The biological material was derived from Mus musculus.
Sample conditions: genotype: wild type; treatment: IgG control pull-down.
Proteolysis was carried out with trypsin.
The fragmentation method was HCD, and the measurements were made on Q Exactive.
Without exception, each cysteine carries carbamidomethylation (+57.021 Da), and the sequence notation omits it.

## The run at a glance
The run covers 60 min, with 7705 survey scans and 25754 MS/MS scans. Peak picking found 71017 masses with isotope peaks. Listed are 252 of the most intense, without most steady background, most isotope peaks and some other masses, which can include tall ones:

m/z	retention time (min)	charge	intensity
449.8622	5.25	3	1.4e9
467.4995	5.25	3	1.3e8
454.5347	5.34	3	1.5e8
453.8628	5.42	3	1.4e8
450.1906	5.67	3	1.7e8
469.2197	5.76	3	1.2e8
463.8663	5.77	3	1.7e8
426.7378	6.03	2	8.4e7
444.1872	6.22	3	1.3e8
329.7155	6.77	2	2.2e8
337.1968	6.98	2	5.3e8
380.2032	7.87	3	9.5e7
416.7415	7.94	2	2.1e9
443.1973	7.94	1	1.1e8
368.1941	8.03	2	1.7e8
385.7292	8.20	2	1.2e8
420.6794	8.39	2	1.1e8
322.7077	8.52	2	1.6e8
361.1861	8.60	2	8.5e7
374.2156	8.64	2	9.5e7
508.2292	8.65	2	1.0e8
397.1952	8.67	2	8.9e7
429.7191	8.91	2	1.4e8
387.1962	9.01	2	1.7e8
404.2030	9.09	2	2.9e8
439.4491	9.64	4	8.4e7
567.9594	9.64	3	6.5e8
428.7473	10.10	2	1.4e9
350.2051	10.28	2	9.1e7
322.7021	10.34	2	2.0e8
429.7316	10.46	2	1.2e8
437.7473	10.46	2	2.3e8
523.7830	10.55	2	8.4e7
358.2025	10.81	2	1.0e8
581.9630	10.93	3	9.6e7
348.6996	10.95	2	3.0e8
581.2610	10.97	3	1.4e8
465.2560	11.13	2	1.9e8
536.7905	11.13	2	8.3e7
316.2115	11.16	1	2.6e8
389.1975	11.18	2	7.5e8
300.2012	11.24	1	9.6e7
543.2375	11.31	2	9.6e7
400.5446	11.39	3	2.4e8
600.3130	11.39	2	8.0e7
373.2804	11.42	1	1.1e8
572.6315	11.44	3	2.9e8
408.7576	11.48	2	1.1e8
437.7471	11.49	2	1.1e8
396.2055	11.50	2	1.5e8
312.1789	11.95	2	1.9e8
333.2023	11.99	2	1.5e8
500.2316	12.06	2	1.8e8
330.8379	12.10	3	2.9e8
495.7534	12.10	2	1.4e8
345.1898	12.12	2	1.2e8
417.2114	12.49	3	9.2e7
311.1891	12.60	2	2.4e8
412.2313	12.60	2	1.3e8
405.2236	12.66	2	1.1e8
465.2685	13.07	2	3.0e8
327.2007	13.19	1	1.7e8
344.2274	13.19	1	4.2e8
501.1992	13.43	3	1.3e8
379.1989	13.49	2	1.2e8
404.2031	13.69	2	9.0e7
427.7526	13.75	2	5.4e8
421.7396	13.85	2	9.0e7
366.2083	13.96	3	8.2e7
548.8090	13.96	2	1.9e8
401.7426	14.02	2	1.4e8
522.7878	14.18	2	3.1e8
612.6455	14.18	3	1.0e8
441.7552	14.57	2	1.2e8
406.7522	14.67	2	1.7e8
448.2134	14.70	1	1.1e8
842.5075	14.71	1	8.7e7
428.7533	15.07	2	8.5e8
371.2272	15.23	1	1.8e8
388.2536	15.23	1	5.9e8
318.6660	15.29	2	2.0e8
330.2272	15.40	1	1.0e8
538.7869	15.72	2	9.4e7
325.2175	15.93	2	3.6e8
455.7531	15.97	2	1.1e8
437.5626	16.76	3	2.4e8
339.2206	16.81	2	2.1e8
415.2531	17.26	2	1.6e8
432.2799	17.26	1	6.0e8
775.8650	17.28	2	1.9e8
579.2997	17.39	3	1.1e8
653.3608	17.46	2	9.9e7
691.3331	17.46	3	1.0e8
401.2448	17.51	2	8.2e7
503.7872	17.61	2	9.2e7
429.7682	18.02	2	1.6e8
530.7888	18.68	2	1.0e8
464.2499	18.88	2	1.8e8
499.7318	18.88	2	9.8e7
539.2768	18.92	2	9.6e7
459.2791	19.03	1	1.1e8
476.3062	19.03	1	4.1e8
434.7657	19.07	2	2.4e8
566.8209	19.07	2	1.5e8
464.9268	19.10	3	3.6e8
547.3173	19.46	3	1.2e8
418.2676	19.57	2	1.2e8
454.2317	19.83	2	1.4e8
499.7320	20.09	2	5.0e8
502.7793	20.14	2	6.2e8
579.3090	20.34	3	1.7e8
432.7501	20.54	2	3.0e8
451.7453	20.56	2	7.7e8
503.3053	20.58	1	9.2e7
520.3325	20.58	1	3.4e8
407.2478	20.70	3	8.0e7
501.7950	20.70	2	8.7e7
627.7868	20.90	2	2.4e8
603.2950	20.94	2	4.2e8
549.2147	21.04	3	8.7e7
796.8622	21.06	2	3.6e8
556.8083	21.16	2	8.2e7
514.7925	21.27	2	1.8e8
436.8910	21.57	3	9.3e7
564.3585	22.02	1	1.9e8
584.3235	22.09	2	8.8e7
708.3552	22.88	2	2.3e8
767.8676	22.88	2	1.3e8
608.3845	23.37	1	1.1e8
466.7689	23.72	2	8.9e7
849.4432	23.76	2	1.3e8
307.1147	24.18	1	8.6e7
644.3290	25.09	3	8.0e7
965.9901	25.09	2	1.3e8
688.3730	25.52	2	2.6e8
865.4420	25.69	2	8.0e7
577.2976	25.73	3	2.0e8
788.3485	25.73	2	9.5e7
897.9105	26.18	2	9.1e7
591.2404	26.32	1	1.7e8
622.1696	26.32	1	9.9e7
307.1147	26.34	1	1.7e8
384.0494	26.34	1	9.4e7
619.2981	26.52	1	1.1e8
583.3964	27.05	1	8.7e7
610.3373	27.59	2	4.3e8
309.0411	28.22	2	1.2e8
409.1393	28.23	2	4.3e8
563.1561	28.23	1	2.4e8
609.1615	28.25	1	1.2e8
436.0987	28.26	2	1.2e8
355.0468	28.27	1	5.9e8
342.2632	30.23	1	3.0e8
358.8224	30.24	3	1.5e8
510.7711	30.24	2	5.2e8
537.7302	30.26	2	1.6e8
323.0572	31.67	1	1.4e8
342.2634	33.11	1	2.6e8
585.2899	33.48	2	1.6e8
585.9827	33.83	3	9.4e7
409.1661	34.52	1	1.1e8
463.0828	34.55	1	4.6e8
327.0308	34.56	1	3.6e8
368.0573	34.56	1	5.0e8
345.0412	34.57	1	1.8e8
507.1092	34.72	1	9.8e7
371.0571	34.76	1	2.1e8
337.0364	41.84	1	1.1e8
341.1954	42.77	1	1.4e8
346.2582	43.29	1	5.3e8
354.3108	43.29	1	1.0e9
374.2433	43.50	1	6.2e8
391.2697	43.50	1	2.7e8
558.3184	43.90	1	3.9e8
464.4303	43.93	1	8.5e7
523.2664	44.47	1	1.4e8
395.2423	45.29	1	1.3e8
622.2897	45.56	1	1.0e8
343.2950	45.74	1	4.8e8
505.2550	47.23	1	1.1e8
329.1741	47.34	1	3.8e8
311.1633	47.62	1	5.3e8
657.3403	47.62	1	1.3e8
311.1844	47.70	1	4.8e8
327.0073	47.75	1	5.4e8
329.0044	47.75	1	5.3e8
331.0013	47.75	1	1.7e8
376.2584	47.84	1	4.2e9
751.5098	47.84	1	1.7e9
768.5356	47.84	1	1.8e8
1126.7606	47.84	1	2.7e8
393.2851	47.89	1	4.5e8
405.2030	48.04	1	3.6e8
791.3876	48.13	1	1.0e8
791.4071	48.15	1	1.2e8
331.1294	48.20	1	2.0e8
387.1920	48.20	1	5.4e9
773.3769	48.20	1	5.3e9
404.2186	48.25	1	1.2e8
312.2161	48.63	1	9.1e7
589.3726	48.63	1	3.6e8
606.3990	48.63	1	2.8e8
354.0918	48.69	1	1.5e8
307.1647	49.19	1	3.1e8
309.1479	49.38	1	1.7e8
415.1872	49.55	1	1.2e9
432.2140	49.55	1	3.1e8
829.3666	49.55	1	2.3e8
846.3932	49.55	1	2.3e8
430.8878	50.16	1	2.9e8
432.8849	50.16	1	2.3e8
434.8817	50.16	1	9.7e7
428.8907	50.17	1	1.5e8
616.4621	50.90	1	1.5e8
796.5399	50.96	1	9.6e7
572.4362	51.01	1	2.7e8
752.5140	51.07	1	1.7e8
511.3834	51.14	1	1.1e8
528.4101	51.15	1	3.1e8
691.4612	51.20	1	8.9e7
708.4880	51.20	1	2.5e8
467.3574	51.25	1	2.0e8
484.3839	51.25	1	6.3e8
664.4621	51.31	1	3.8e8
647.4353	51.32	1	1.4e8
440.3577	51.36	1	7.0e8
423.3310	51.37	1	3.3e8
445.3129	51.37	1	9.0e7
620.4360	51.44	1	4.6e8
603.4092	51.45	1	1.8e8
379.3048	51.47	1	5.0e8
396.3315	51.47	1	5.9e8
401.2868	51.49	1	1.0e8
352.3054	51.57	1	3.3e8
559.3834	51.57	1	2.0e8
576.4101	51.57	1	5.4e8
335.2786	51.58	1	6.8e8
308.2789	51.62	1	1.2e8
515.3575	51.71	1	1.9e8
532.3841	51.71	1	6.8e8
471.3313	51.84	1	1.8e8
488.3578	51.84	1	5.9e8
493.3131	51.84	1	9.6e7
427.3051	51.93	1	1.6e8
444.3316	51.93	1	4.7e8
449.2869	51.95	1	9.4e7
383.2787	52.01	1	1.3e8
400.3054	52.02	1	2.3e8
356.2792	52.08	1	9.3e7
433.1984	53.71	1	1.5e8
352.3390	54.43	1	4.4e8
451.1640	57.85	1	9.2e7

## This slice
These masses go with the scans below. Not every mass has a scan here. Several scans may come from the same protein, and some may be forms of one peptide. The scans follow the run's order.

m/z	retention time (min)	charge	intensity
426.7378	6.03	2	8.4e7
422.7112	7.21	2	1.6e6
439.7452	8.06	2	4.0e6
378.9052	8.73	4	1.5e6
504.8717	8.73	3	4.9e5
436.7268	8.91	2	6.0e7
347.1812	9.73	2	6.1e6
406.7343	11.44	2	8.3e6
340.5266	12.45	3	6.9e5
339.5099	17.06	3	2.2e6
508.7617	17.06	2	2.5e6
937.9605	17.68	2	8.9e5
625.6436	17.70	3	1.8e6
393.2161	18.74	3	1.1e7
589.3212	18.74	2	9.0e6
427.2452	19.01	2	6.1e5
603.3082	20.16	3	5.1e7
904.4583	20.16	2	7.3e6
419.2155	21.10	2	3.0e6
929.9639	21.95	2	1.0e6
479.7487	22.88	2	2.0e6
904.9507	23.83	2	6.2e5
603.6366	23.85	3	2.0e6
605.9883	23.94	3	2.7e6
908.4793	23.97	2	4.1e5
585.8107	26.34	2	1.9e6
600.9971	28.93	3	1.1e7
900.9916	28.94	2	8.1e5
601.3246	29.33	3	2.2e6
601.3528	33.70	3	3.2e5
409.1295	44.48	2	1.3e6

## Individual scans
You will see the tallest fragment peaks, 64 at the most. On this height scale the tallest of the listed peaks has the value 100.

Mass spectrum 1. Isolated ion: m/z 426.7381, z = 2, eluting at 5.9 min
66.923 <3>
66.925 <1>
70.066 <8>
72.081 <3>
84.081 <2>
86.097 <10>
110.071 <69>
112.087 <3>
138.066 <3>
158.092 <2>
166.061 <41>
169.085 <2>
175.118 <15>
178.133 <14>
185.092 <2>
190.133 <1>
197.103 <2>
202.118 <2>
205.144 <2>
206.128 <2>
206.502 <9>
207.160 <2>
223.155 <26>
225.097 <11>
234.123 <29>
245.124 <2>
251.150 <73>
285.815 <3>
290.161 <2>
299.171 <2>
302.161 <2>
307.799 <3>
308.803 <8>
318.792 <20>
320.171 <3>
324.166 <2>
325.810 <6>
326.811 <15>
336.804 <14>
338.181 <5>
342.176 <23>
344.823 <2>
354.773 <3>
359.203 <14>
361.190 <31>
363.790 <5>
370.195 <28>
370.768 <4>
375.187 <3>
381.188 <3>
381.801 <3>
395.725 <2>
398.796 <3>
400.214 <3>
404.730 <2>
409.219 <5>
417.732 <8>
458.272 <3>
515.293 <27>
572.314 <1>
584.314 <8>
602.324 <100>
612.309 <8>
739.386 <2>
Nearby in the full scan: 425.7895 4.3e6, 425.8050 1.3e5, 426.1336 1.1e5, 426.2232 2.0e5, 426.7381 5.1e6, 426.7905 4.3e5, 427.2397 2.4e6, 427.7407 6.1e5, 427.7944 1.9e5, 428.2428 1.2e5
Best hit: LHSGVPSR
Reliability: 99%
Peak annotations: y6 at 602.324, b2 at 251.150, H immonium at 110.071, y7-H2O++ at 361.190, y7++ at 370.195, y5 at 515.293, a2 at 223.155, y3-NH3 at 342.176, y1 at 175.118, y3 at 359.203, int(HS) at 225.097, L/I immonium at 86.097, P immonium at 70.066, precursor-H2O++ at 417.732, y6-H2O at 584.314, b3 at 338.181, b3-H2O at 320.171, int(HSGV) at 381.188, y4 at 458.272, V immonium at 72.081, R-NH3 immonium at 112.087, y7 at 739.386, int(PS) at 185.092, y1-NH3 at 158.092, y2-NH3 at 245.124, int(HS-CO) at 197.103

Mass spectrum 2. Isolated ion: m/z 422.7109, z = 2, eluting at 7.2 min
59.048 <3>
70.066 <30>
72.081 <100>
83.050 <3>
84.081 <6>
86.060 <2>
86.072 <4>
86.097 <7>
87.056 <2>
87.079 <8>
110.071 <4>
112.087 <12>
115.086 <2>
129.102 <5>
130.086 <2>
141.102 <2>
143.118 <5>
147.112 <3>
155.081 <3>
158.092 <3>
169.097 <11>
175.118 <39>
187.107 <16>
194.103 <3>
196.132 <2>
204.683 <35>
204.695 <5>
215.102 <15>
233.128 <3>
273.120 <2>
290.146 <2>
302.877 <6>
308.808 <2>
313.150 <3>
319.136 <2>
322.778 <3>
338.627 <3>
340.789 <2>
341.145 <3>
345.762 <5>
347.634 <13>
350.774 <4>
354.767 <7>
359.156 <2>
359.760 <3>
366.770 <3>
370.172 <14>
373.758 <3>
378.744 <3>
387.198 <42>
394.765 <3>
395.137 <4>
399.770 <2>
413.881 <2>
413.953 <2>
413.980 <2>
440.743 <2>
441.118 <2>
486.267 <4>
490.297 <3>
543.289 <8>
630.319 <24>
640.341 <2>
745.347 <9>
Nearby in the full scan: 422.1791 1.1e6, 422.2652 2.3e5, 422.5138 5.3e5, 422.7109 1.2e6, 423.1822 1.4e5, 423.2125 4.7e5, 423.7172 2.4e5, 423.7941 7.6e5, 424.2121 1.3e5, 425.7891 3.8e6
Best hit: VDSGVPDR
Reliability: 99%
Peak annotations: V immonium at 72.081, y3 at 387.198, y1 at 175.118, P immonium at 70.066, y6 at 630.319, a2 at 187.107, b2 at 215.102, y3-NH3 at 370.172, R-NH3 immonium at 112.087, y7 at 745.347, y5 at 543.289, y4 at 486.267, b4-H2O at 341.145, y1-NH3 at 158.092, b4 at 359.156, y2-NH3 at 273.120, y2 at 290.146

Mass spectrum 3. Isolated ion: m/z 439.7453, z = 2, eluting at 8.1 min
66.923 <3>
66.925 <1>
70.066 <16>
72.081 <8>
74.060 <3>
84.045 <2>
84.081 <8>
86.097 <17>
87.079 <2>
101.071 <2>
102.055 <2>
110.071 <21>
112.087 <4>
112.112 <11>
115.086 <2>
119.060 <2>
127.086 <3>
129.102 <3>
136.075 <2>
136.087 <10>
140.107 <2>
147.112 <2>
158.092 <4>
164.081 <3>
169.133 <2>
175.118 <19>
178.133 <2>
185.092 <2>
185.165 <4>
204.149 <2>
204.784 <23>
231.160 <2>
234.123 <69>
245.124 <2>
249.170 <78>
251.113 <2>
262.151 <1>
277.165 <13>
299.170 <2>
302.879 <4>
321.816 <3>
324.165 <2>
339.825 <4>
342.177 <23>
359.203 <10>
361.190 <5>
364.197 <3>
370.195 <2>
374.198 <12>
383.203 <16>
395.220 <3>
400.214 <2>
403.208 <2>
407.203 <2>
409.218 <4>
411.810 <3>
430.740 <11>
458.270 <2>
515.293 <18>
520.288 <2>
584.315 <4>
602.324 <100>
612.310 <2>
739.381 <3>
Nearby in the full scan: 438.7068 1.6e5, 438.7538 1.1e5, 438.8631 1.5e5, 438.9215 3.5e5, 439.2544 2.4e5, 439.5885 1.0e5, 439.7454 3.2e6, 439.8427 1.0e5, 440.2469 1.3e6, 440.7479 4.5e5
Compared with scan 1, the neutral mass is about 26.01 Da heavier. Recurring here: scan 1's y1, y3, y4, y5, y6, y7 and y7++. Moved by the same mass: scan 1's b2 to 277.165, b3 to 364.197.
Best hit: [Delta:H(2)C(2)]-LHSGVPSR
Reliability: 90%
Peak annotations: y6 at 602.324, a2 at 249.170, y3-NH3 at 342.177, H immonium at 110.071, y1 at 175.118, y5 at 515.293, L/I immonium at 86.097, P immonium at 70.066, b2 at 277.165, a1 at 112.112, precursor-H2O++ at 430.740, y3 at 359.203, V immonium at 72.081, y7-H2O++ at 361.190, R-NH3 immonium at 112.087, y6-H2O at 584.315, y1-NH3 at 158.092, b3 at 364.197, y7 at 739.381, y2-NH3 at 245.124, int(PS) at 185.092, y4 at 458.270, y7++ at 370.195, b5 at 520.288, b4-H2O at 403.208, b1 at 140.107, y2 at 262.151

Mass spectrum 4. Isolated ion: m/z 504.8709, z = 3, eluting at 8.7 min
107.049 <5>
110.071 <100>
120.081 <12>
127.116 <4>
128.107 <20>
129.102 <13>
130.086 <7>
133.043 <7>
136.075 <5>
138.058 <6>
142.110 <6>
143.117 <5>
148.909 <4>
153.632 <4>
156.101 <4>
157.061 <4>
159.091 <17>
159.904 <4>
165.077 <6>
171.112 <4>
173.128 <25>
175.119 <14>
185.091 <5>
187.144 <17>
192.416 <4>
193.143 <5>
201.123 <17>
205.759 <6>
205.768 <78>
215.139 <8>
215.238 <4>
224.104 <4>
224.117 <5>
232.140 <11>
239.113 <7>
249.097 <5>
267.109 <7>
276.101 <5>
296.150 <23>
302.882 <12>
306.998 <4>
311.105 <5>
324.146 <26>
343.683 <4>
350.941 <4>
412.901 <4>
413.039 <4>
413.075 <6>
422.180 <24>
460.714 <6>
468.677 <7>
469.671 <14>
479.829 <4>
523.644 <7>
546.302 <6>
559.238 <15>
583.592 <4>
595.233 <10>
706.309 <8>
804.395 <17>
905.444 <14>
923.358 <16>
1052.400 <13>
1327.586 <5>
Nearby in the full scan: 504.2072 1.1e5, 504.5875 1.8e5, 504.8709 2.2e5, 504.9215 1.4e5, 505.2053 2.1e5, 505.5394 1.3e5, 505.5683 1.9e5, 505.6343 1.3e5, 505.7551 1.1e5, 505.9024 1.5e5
Best hit: HWHEGCFHCSR
Reliability: 99%
Peak annotations: H immonium at 110.071, b2 at 324.146, y3 at 422.180, a2 at 296.150, W immonium at 159.091, y7 at 923.358, y4 at 559.238, y1 at 175.119, y8 at 1052.400, F immonium at 120.081, y9++ at 595.233, y5 at 706.309, b7-H2O++ at 468.677, C(cam) immonium at 133.043

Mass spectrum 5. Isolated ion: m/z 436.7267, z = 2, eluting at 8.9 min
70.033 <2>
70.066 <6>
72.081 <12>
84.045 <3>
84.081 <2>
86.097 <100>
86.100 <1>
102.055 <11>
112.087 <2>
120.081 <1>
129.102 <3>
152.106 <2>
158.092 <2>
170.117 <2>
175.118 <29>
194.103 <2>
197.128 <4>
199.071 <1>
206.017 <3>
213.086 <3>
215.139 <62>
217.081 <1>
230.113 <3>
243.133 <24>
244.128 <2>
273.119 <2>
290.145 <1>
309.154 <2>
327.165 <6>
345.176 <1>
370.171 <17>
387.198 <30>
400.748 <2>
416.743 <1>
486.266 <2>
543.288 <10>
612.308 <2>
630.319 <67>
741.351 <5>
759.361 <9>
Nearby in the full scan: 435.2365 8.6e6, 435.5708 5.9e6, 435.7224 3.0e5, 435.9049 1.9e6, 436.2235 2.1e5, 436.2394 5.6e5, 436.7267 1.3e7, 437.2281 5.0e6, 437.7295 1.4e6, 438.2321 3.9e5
Best hit: LESGVPDR
Reliability: 99%
Peak annotations: L/I immonium at 86.097, y6 at 630.319, a2 at 215.139, y3 at 387.198, y1 at 175.118, b2 at 243.133, y3-NH3 at 370.171, V immonium at 72.081, E immonium at 102.055, y5 at 543.288, y7 at 759.361, P immonium at 70.066, y7-H2O at 741.351, int(VP) at 197.128, E-H2O immonium at 84.045, int(PD) at 213.086, y4 at 486.266, y6-H2O at 612.308, R-NH3 immonium at 112.087, int(SGV) at 244.128, y2-NH3 at 273.119, y1-NH3 at 158.092, int(ES-H2O) at 199.071, y2 at 290.145, int(ES) at 217.081

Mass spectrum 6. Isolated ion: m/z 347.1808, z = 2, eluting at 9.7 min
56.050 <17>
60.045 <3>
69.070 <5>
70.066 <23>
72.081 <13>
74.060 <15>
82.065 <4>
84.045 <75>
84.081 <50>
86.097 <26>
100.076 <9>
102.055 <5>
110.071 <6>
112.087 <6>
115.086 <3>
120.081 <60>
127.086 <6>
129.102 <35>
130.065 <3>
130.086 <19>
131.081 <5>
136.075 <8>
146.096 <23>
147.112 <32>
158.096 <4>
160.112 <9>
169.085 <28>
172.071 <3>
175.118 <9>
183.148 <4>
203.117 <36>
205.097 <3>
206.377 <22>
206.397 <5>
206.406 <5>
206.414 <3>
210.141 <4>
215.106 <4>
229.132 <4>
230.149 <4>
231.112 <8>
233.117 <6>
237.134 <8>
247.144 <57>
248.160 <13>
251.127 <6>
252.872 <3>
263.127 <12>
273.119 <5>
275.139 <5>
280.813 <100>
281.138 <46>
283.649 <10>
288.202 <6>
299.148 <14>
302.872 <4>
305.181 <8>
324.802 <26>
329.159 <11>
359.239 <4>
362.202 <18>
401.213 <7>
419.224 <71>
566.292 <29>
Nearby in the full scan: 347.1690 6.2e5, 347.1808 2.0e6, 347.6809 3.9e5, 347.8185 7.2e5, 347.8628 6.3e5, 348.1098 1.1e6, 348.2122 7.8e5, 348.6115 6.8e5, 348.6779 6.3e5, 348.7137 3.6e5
Best hit: [Delta:H(2)C(2)]-TFGGGTK
Reliability: 85%
Peak annotations: y5 at 419.224, F immonium at 120.081, a2 at 247.144, K-NH3 immonium at 84.081, y1-H2O at 129.102, y1 at 147.112, y6 at 566.292, y1-NH3 at 130.086, y4 at 362.202, T immonium at 74.060, y2 at 248.160, y6++ at 283.649, a1 at 100.076, y3 at 305.181, y5-H2O at 401.213, b2 at 275.139, int(GGGT) at 273.119, y2-H2O at 230.149, int(GGG) at 172.071

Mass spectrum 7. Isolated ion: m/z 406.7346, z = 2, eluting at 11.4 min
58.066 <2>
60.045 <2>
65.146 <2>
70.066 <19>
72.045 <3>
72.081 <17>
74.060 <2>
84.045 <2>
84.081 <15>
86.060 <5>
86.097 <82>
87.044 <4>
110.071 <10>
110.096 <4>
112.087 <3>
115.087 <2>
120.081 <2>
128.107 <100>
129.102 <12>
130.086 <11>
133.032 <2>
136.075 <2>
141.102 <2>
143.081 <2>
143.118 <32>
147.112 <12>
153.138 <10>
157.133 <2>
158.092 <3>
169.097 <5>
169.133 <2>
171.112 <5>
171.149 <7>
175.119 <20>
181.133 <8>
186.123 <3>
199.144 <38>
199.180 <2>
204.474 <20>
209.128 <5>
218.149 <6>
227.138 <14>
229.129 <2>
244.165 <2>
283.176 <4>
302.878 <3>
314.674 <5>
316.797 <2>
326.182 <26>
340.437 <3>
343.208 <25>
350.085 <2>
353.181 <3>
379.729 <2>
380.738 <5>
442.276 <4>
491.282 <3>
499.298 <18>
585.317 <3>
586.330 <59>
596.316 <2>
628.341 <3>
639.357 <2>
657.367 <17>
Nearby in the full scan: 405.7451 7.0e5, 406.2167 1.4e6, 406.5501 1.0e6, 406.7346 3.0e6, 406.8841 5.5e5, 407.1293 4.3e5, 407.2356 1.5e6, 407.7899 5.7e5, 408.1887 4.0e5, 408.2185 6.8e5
Best hit: [Acetyl]-LASGVPAR
Reliability: 85%
Peak annotations: a1 at 128.107, L/I immonium at 86.097, y6 at 586.330, a2 at 199.144, y3-NH3 at 326.182, y3 at 343.208, y1 at 175.119, P immonium at 70.066, y5 at 499.298, V immonium at 72.081, y7 at 657.367, b2 at 227.138, int(PA) at 169.097, b2-H2O at 209.128, y4 at 442.276, R-NH3 immonium at 112.087, b4-H2O at 353.181, y1-NH3 at 158.092, S immonium at 60.045, y2-NH3 at 229.129, y7-H2O at 639.357, int(PA-CO) at 141.102

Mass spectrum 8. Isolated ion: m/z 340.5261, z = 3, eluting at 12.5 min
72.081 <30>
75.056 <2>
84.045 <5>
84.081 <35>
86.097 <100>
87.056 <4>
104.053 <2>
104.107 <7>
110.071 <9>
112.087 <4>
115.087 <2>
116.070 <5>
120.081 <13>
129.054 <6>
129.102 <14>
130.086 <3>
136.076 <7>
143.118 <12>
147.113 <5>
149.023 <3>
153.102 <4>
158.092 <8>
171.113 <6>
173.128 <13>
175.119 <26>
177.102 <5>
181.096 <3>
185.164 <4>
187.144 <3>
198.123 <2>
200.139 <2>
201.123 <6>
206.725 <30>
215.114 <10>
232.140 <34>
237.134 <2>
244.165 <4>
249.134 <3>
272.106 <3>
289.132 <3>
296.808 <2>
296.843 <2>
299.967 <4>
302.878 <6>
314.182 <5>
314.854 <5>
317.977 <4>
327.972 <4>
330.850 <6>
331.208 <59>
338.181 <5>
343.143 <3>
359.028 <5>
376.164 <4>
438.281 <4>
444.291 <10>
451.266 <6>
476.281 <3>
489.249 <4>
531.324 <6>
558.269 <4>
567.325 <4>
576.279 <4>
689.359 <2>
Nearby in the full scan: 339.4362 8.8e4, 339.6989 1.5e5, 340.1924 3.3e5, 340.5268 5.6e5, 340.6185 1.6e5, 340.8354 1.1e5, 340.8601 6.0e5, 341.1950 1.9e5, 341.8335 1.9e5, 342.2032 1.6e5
Best hit: KCSLSLVGR
Reliability: 99%
Peak annotations: L/I immonium at 86.097, y3 at 331.208, K-NH3 immonium at 84.081, y2 at 232.140, V immonium at 72.081, y1 at 175.119, int(SL-CO) at 173.128, y4 at 444.291, y2-NH3 at 215.114, y1-NH3 at 158.092, int(SL) at 201.123, y5 at 531.324, y3-NH3 at 314.182, b4 at 489.249, R-NH3 immonium at 112.087, b5-H2O at 558.269, b5 at 576.279, b3 at 376.164, b2 at 289.132, b2-NH3 at 272.106, b6 at 689.359

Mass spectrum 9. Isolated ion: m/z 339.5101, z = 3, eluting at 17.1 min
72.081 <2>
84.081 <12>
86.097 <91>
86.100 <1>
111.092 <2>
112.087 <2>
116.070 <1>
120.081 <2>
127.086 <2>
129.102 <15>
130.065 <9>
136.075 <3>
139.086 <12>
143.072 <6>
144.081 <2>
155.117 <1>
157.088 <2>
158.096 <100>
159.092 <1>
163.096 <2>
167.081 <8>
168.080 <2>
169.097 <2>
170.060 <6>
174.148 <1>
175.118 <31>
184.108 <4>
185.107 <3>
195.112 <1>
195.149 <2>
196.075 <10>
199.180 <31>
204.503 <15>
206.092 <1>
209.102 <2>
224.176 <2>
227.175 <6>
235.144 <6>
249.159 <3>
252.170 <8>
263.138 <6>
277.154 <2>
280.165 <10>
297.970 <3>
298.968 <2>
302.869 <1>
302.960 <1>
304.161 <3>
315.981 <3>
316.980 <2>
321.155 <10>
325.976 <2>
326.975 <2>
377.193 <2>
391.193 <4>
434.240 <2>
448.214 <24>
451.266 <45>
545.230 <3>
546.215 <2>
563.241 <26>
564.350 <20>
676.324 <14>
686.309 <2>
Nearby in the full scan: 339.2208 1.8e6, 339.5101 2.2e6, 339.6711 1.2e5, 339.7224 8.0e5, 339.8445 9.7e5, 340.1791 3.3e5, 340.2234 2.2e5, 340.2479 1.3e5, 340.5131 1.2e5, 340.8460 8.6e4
Best hit: [Delta:H(2)C(2)]-WKIDGSER
Reliability: 90%
Peak annotations: L/I immonium at 86.097, y1 at 175.118, y5 at 563.241, y4 at 448.214, y6 at 676.324, K-NH3 immonium at 84.081, y3 at 391.193, a1 at 185.107, y2 at 304.161, y5-H2O at 545.230, R-NH3 immonium at 112.087, y5-NH3 at 546.215, W immonium at 159.092

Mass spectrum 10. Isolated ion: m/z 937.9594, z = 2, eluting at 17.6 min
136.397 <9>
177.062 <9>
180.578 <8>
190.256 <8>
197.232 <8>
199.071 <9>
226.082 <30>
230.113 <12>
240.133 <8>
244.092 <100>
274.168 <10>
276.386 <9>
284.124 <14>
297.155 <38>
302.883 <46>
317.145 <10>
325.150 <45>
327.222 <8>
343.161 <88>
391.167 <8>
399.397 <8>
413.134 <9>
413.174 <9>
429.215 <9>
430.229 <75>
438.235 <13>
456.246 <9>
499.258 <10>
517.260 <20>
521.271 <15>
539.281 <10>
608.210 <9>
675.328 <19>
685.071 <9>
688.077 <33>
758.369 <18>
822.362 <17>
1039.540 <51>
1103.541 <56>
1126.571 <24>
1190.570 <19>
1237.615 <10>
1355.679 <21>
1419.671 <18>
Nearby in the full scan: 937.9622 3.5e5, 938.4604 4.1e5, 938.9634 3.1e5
Best hit: ENVLTQSPAIM[Oxidation]SASPGEK
Reliability: 99%
Peak annotations: b2 at 244.092, b3 at 343.161, y4 at 430.229, y11 at 1103.541, y11-CH4SO at 1039.540, b3-H2O at 325.150, b2-H2O at 226.082, y12-CH4SO at 1126.571, y14-CH4SO at 1355.679, y5 at 517.260, y12 at 1190.570, y7 at 675.328, y14 at 1419.671, y15-NH3++ at 758.369, y8 at 822.362, int(PGE) at 284.124, b4-H2O at 438.235, int(TQ) at 230.113, b5-H2O at 539.281, int(TQS) at 317.145, int(PAIM[Oxidation]) at 429.215, b4 at 456.246

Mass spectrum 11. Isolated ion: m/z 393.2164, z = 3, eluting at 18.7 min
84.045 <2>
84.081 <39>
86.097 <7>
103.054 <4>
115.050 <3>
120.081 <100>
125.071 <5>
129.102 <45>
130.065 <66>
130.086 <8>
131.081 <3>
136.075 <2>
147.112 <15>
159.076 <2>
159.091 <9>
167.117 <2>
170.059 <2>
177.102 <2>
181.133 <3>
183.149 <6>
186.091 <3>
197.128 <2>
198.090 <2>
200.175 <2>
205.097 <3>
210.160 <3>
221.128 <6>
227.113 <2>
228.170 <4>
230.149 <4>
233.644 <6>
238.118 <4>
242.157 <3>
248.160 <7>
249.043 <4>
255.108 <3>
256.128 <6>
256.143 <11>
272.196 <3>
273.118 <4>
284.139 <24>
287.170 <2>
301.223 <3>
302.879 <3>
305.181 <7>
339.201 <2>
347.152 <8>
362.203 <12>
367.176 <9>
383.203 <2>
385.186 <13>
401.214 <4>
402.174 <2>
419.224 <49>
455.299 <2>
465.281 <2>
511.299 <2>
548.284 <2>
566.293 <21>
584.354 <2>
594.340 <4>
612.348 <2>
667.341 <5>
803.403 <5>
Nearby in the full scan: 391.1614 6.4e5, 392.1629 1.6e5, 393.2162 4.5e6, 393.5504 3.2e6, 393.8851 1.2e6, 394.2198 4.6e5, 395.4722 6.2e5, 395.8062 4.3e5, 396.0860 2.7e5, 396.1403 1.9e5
Compared with scan 6, the neutral mass is about 484.28 Da heavier. Recurring here: that scan's y1, y2, y3, y4, y5 and y6.
Best hit: KVPWTFGGGTK
Reliability: 99%
Peak annotations: F immonium at 120.081, y5 at 419.224, y1-H2O at 129.102, K-NH3 immonium at 84.081, int(PW) at 284.139, y6 at 566.293, y1 at 147.112, int(PWT) at 385.186, y4 at 362.203, int(PW-CO) at 256.143, int(PWT-H2O) at 367.176, W immonium at 159.091, y1-NH3 at 130.086, y2 at 248.160, y3 at 305.181, y7 at 667.341, int(GGGT) at 273.118, b2 at 228.170, y2-H2O at 230.149, b5-H2O at 594.340, y5-H2O at 401.214, int(GT-CO) at 131.081, int(GG) at 115.050, b2-H2O at 210.160, int(FG) at 205.097, a5 at 584.354, y6-H2O at 548.284, int(VP) at 197.128, b5 at 612.348, b4 at 511.299, a2 at 200.175, y3-H2O at 287.170, int(GT) at 159.076, int(FG-CO) at 177.102

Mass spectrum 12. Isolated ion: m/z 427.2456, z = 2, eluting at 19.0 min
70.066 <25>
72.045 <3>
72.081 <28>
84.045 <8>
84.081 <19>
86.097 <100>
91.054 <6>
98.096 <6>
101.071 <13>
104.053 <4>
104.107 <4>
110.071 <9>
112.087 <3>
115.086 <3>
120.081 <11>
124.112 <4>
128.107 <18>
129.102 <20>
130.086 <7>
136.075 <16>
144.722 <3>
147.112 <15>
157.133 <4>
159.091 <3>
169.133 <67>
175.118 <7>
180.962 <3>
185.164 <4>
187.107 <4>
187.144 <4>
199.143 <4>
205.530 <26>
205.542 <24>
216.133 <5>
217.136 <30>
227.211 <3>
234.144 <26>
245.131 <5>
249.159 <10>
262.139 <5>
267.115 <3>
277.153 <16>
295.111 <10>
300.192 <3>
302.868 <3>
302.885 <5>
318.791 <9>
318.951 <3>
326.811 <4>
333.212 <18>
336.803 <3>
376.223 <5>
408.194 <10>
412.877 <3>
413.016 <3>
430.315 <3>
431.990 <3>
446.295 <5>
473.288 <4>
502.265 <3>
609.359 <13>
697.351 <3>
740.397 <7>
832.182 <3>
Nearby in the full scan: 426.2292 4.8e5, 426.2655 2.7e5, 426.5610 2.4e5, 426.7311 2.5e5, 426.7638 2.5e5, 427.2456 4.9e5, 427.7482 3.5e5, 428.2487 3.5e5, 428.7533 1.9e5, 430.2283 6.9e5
Best hit: LMYLVSK
Reliability: 99%
Peak annotations: L/I immonium at 86.097, a2 at 217.136, V immonium at 72.081, y2 at 234.144, y1-H2O at 129.102, K-NH3 immonium at 84.081, y3 at 333.212, Y immonium at 136.075, int(YL) at 277.153, y1 at 147.112, y5 at 609.359, b3 at 408.194, int(MY) at 295.111, int(YL-CO) at 249.159, y1-NH3 at 130.086, y6 at 740.397, y4 at 446.295, int(YLV) at 376.223, y2-H2O at 216.133, b2 at 245.131, int(VS) at 187.107, M immonium at 104.053, int(LVS) at 300.192, int(MY-CO) at 267.115

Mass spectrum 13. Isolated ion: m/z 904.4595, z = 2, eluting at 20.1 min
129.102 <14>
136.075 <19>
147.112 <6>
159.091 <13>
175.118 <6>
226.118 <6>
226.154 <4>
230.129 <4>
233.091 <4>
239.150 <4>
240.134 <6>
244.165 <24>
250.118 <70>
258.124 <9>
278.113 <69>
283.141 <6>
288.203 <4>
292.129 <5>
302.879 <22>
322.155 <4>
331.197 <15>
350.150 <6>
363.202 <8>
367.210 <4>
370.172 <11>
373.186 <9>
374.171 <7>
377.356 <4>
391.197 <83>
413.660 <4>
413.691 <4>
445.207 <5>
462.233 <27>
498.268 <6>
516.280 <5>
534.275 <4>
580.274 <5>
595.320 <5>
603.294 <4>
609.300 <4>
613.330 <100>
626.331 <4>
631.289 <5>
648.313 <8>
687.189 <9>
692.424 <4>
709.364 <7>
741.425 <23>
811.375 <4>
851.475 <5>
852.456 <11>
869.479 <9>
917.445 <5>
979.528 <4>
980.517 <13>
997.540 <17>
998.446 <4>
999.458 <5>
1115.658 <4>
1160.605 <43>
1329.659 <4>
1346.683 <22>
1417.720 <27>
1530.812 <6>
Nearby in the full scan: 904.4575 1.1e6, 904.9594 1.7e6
Best hit: NYLAWYQQKPGQSPK
Reliability: 99%
Peak annotations: y6 at 613.330, b3 at 391.197, a2 at 250.118, b2 at 278.113, y10 at 1160.605, b4 at 462.233, y12 at 1417.720, y2 at 244.165, y7 at 741.425, y11 at 1346.683, Y immonium at 136.075, y9 at 997.540, y3 at 331.197, y1-H2O at 129.102, y9-NH3 at 980.517, W immonium at 159.091, y8-NH3 at 852.456, int(PGQS) at 370.172, y8 at 869.479, b3-H2O at 373.186, int(AW) at 258.124, b5 at 648.313, a3 at 363.202, b3-NH3 at 374.171, y12++ at 709.364, y1 at 147.112, int(WY) at 350.150, int(PGQ) at 283.141, y13 at 1530.812, y5-H2O at 498.268, int(YQ) at 292.129, b5-NH3 at 631.289, y5 at 516.280, b4-NH3 at 445.207, y8-H2O at 851.475, y6-H2O at 595.320, int(AW-CO) at 230.129, y11-NH3 at 1329.659, int(WY-CO) at 322.155, y2-H2O at 226.154, y9-H2O at 979.528, b6 at 811.375

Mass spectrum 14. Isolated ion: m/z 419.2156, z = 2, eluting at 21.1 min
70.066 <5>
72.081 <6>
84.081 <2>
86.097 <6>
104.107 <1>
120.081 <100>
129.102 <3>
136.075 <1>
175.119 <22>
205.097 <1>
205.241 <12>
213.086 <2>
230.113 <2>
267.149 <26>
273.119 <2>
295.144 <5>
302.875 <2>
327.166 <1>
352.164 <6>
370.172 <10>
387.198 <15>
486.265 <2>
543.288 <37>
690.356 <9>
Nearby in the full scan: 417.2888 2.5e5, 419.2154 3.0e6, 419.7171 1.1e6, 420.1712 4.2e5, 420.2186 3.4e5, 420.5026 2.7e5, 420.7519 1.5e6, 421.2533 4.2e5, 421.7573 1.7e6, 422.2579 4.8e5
Best hit: FFGVPDR
Reliability: 99%
Peak annotations: F immonium at 120.081, y5 at 543.288, a2 at 267.149, y1 at 175.119, y3 at 387.198, y3-NH3 at 370.172, y6 at 690.356, b3 at 352.164, V immonium at 72.081, b2 at 295.144, P immonium at 70.066, int(PD) at 213.086, y4 at 486.265, y2-NH3 at 273.119, int(FG) at 205.097

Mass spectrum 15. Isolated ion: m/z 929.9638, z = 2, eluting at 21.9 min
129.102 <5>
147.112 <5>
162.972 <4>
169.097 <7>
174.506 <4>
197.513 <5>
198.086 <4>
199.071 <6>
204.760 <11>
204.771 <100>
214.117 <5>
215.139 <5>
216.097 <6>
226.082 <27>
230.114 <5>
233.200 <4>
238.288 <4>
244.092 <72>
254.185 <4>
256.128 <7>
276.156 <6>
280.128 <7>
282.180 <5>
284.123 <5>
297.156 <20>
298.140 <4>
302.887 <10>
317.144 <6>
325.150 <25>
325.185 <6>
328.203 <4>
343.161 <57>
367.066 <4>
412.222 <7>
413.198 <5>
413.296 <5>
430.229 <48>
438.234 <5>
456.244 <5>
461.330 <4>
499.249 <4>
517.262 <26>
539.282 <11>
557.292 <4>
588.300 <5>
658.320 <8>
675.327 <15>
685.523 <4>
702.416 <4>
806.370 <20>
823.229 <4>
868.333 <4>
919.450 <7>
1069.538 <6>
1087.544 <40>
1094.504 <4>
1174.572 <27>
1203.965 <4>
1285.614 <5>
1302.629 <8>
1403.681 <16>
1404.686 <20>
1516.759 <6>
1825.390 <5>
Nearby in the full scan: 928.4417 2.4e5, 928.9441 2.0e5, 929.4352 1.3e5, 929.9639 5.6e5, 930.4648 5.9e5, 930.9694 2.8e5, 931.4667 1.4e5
Compared with scan 10, the neutral mass is about 15.99 Da lighter. The peaks in common include that scan's b2, b3, b4, y4, y5 and y7. Moved by the same mass: that scan's y8 to 806.370, y11 to 1087.544, y12 to 1174.572, y14 to 1403.681.
Best hit: ENVLTQSPAIMSASPGEK
Reliability: 99%
Peak annotations: b2 at 244.092, b3 at 343.161, y4 at 430.229, y11 at 1087.544, y12 at 1174.572, b2-H2O at 226.082, y5 at 517.262, b3-H2O at 325.150, y14 isotope at 1404.686, y8 at 806.370, y14 at 1403.681, y7 at 675.327, b5-H2O at 539.282, y13 at 1302.629, int(PA) at 169.097, y4-H2O at 412.222, int(SPA) at 256.128, y9 at 919.450, a2 at 216.097, int(TQS) at 317.144, y2 at 276.156, y11-H2O at 1069.538, y15 at 1516.759, b4-H2O at 438.234, y4-NH3 at 413.198, int(LT) at 215.139, y13-NH3 at 1285.614, y6 at 588.300, int(TQ) at 230.114, b4 at 456.244, int(NV) at 214.117, y1-H2O at 129.102, int(PAI) at 282.180, int(PGE) at 284.123, y1 at 147.112, b5 at 557.292, y5-H2O at 499.249

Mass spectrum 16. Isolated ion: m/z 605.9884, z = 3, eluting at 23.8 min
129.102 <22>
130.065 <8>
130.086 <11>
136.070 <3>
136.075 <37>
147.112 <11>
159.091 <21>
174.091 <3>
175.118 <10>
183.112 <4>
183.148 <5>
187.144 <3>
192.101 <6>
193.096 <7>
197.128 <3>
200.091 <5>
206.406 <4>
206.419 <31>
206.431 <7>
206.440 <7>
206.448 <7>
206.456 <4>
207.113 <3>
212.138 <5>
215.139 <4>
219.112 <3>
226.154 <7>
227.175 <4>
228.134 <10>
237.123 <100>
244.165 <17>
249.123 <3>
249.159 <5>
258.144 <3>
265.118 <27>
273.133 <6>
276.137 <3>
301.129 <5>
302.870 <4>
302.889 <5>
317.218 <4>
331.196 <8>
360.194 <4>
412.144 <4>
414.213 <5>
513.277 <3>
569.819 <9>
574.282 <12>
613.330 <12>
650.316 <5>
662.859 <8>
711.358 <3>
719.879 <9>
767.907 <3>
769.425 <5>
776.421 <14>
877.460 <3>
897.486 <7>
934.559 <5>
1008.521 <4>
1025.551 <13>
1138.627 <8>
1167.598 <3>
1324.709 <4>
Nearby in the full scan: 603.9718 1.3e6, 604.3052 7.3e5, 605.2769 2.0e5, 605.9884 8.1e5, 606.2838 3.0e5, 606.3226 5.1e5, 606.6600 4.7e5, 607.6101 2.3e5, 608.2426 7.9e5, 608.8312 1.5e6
Best hit: TYLNWLQQRP[Oxidation]GQAPK
Reliability: 45%
Peak annotations: a2 at 237.123, Y immonium at 136.075, b2 at 265.118, y1-H2O at 129.102, W immonium at 159.091, y2 at 244.165, y13++ at 776.421, y9 at 1025.551, y6 at 613.330, y1 at 147.112, y1-NH3 at 130.086, int(LN) at 228.134, y12++ at 719.879, y10++ at 569.819, y10 at 1138.627, y11++ at 662.859, y2-H2O at 226.154, y8 at 897.486, int(NW-CO) at 273.133, int(NW) at 301.129, int(LNW) at 414.213, y7 at 769.425, y9-NH3 at 1008.521, b3-H2O at 360.194, y11 at 1324.709, y9++ at 513.277, y13-NH3++ at 767.907

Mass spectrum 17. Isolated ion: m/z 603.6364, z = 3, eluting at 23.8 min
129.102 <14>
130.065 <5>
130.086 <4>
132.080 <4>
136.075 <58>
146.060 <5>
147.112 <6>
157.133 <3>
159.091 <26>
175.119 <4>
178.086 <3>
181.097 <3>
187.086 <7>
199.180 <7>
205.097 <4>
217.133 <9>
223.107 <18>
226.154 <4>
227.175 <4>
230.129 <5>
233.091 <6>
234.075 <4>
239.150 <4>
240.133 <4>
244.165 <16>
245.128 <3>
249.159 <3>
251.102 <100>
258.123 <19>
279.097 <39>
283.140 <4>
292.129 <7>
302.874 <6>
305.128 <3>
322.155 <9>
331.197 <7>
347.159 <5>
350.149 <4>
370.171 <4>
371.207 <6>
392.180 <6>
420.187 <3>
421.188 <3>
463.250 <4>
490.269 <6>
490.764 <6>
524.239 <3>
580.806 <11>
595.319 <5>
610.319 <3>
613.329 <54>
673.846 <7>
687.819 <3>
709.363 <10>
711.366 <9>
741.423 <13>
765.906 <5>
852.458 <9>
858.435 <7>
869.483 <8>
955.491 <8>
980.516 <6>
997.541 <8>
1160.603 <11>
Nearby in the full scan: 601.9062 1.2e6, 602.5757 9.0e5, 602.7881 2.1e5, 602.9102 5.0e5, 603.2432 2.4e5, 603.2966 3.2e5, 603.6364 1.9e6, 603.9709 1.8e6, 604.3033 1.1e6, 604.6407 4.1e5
Relative to scan 13, the neutral mass is about 0.98 Da heavier. The peaks in common include that scan's y2, y3, y6, y7, y8, y9, y10 and y12++. Shifted by that mass: that scan's b2 to 279.097, b3 to 392.180.
Best hit: N[Deamidated]YLAWYQQKPGQSPK
Reliability: 98%
Peak annotations: a2 at 251.102, Y immonium at 136.075, y6 at 613.329, b2 at 279.097, W immonium at 159.091, int(AW) at 258.123, y2 at 244.165, y1-H2O at 129.102, y7 at 741.423, y10 at 1160.603, y10++ at 580.806, y12++ at 709.363, y8-NH3 at 852.458, int(WY-CO) at 322.155, y8 at 869.483, y9 at 997.541, y11++ at 673.846, y3 at 331.197, int(YQ) at 292.129, y9-H2O++ at 490.269, y1 at 147.112, b3 at 392.180, int(LAW) at 371.207, y9-NH3 at 980.516, y9-NH3++ at 490.764, y13++ at 765.906, y6-H2O at 595.319, y4++ at 230.129, int(PGQS) at 370.171, y1-NH3 at 130.086, int(WY) at 350.149, int(PGQ) at 283.140, y2-H2O at 226.154, int(AWY) at 421.188, int(YQQ) at 420.187

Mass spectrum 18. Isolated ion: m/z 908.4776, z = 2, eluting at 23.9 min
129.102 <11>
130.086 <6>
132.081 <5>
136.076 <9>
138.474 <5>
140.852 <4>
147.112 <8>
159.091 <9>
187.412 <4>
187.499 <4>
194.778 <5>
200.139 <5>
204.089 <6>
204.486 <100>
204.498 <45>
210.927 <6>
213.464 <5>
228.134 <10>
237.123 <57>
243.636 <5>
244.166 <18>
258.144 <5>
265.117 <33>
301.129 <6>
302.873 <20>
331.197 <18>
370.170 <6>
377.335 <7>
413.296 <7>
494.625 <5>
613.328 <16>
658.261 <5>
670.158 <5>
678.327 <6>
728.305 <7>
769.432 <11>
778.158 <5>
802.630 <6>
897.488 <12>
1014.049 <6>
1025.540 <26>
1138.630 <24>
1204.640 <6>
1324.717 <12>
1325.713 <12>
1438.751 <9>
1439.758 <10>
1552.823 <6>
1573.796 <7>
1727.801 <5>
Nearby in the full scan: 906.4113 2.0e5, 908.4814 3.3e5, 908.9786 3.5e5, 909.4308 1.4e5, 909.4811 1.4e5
Best hit: TYLNWLQQRP[Oxidation]GQAPK
Reliability: 45%
Peak annotations: a2 at 237.123, b2 at 265.117, y9 at 1025.540, y10 at 1138.630, y2 at 244.166, y6 at 613.328, y11 isotope at 1325.713, y8 at 897.488, y11 at 1324.717, y7 at 769.432, y1-H2O at 129.102, y12 isotope at 1439.758, int(LN) at 228.134, y12 at 1438.751, W immonium at 159.091, Y immonium at 136.076, y1 at 147.112, b5 at 678.327, int(NW) at 301.129, y1-NH3 at 130.086, int(P[Oxidation]GQA) at 370.170, int(LN-CO) at 200.139

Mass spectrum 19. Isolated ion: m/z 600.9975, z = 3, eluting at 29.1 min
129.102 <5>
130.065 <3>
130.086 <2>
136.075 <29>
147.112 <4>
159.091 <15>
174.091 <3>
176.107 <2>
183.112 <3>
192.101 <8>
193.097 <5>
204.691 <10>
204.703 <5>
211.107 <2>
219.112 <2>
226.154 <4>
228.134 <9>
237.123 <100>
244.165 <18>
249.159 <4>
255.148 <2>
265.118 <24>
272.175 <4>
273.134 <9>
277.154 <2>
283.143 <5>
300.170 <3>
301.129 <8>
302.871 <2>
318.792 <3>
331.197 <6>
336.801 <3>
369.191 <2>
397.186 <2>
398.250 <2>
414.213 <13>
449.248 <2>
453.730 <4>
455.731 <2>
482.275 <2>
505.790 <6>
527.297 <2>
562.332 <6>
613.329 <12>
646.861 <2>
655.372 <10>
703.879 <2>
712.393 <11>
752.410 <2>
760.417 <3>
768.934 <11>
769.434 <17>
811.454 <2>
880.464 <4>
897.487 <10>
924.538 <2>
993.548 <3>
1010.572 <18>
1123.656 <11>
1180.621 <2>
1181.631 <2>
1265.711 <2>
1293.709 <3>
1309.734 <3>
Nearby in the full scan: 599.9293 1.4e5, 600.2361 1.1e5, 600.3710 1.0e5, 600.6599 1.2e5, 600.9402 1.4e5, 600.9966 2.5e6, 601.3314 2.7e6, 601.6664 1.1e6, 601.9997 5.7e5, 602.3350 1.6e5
Best hit: TYLNWLLQRPGQSPK
Reliability: 99%
Peak annotations: a2 at 237.123, Y immonium at 136.075, b2 at 265.118, y9 at 1010.572, y2 at 244.165, y7 at 769.434, W immonium at 159.091, int(LNW) at 414.213, y6 at 613.329, y10 at 1123.656, y13++ at 768.934, y12++ at 712.393, y8 at 897.487, y11++ at 655.372, int(NW-CO) at 273.134, int(LN) at 228.134, int(NW) at 301.129, y3 at 331.197, y10++ at 562.332, y9++ at 505.790, y1-H2O at 129.102, int(WL-CO) at 272.175, int(YL-CO) at 249.159, y1 at 147.112, y2-H2O at 226.154, y8-NH3 at 880.464, y11 at 1309.734, int(WL) at 300.170, y9-NH3 at 993.548, y13-NH3++ at 760.417, int(LNWL) at 527.297, y1-NH3 at 130.086, y12-NH3++ at 703.879, int(YL) at 277.154, y8++ at 449.248, y7-NH3 at 752.410, y11-NH3++ at 646.861, int(LQR) at 398.250

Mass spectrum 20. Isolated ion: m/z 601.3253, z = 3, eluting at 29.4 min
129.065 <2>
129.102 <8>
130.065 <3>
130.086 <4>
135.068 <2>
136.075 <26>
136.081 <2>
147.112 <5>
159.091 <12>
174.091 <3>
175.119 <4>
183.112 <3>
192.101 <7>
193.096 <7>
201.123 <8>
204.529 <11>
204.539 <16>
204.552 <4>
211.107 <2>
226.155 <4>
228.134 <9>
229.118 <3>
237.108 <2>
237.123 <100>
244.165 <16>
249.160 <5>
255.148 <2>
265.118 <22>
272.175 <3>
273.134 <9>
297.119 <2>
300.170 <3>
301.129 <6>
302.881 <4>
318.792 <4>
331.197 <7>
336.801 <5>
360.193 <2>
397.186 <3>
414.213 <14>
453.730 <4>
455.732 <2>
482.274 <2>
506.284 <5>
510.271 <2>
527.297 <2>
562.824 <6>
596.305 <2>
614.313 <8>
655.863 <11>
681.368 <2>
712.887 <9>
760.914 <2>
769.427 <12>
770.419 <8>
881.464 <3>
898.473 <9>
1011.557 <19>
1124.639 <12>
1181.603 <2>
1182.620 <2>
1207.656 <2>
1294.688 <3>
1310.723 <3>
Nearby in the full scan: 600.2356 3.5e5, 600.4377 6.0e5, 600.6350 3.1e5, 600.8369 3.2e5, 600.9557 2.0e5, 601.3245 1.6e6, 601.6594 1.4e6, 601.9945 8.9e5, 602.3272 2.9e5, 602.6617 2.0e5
Against scan 19, this peptide measures about 0.98 Da heavier. Shared peaks include that scan's b2, y1, y2 and y3. Shifted by that mass, divided by the ion's charge: scan 19's y6 to 614.313, y7 to 770.419, y8 to 898.473, y9 to 1011.557, y9++ to 506.284.
Best hit: TYLNWLLQRPGQ[Deamidated]SPK
Reliability: 95%
Peak annotations: a2 at 237.123, Y immonium at 136.075, b2 at 265.118, y9 at 1011.557, y2 at 244.165, int(LNW) at 414.213, y10 at 1124.639, y13++ at 769.427, W immonium at 159.091, y11++ at 655.863, int(LN) at 228.134, y12++ at 712.887, int(NW-CO) at 273.134, y8 at 898.473, y1-H2O at 129.102, y7 at 770.419, y6 at 614.313, y3 at 331.197, y10++ at 562.824, int(NW) at 301.129, y1 at 147.112, y9++ at 506.284, y1-NH3 at 130.086, y2-H2O at 226.155, y11 at 1310.723, int(WL-CO) at 272.175, int(WL) at 300.170, int(LNWL) at 527.297, y6-H2O at 596.305, y13-NH3++ at 760.914, b3-H2O at 360.193

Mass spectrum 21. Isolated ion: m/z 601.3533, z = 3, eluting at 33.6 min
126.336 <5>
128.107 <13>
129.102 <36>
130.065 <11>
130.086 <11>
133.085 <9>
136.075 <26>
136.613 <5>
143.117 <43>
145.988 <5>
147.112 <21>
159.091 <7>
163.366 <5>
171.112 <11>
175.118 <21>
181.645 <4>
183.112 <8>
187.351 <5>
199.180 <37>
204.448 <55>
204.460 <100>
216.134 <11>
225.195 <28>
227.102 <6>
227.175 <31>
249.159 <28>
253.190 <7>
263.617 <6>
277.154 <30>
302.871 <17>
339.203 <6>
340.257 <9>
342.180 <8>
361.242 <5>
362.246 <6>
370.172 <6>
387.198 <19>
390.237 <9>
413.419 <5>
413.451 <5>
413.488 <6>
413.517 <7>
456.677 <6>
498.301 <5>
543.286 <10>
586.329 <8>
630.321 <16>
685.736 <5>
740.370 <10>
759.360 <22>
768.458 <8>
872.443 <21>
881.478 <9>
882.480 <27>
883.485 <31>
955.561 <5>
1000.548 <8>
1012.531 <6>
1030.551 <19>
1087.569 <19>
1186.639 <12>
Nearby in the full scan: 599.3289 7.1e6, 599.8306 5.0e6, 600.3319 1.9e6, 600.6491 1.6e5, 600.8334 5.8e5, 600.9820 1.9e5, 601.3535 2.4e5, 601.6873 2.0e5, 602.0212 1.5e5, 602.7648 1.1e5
Against scan 5, this peptide measures about 929.60 Da heavier. Shared peaks include scan 5's y1, y3, y5, y6 and y7.
Best hit: LLIYLVSKLESGVPDR
Reliability: 99%
Peak annotations: a2 at 199.180, b2 at 227.175, Y immonium at 136.075, y7 at 759.360, y8 at 872.443, y1 at 175.118, y3 at 387.198, y10 at 1087.569, y6 at 630.321, y11 at 1186.639, y5 at 543.286, b3 at 340.257, int(LIY) at 390.237, y9 at 1000.548, y3-NH3 at 370.172

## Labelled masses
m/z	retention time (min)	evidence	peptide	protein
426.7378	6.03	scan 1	LHSGVPSR	a variant or close relative of Igk
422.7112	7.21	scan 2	VDSGVPDR	a variant or close relative of Igk
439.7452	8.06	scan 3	[Delta:H(2)C(2)]-LHSGVPSR	a variant or close relative of Igk
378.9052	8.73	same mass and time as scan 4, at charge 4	HWHEGCFHCSR	Fhl2
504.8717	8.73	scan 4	HWHEGCFHCSR	Fhl2
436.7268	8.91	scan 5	LESGVPDR	Igk
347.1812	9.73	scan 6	[Delta:H(2)C(2)]-TFGGGTK	Igk (or a close relative)
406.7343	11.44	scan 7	[Acetyl]-LASGVPAR	a variant or close relative of Igk
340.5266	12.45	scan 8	KCSLSLVGR	Fhl2
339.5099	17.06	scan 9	[Delta:H(2)C(2)]-WKIDGSER	Igk
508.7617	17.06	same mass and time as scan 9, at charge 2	[Delta:H(2)C(2)]-WKIDGSER	Igk
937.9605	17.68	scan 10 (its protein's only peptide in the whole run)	ENVLTQSPAIM[Oxidation]SASPGEK	Anti-VIPase light chain variable region (Q8K1F0) (rests on one peptide)
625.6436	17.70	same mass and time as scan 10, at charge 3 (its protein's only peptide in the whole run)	ENVLTQSPAIM[Oxidation]SASPGEK	Anti-VIPase light chain variable region (Q8K1F0) (rests on one peptide)
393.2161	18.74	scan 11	KVPWTFGGGTK	a variant or close relative of Igk
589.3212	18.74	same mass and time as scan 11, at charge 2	KVPWTFGGGTK	a variant or close relative of Igk
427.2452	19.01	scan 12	LMYLVSK	a variant or close relative of Igk
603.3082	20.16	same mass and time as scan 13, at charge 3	NYLAWYQQKPGQSPK	a variant or close relative of Igk
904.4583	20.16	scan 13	NYLAWYQQKPGQSPK	a variant or close relative of Igk
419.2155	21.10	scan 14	FFGVPDR	a variant or close relative of Igk
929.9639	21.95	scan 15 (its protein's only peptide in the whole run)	ENVLTQSPAIMSASPGEK	Anti-VIPase light chain variable region (Q8K1F0) (rests on one peptide)
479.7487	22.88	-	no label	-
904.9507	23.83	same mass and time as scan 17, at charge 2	N[Deamidated]YLAWYQQKPGQSPK	a variant or close relative of Igk
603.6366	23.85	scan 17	N[Deamidated]YLAWYQQKPGQSPK	a variant or close relative of Igk
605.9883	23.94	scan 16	TYLNWLQQRP[Oxidation]GQAPK (only a guess)	a variant or close relative of Igk, if the peptide is right
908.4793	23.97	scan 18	TYLNWLQQRP[Oxidation]GQAPK (only a guess)	a variant or close relative of Igk, if the peptide is right
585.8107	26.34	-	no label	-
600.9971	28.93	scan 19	TYLNWLLQRPGQSPK	Igk
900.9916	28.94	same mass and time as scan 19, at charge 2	TYLNWLLQRPGQSPK	Igk
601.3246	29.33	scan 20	TYLNWLLQRPGQ[Deamidated]SPK	Igk
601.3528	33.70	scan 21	LLIYLVSKLESGVPDR	Igk
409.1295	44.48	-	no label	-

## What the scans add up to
- Scans 1, 2, 3, 5, 6, 7, 9, 11, 12, 13, 14, 17, 19, 20 and 21: 12 peptides of Igk protein (Igk, Q58EU8) or of its close relatives. Scans 16 and 18 may belong here too.
- Scans 4 and 8: 2 peptides of Four and a half LIM domains protein 2 (Fhl2, O70433). These scans cover residues 60-70 and 253-261 of its 279 residues.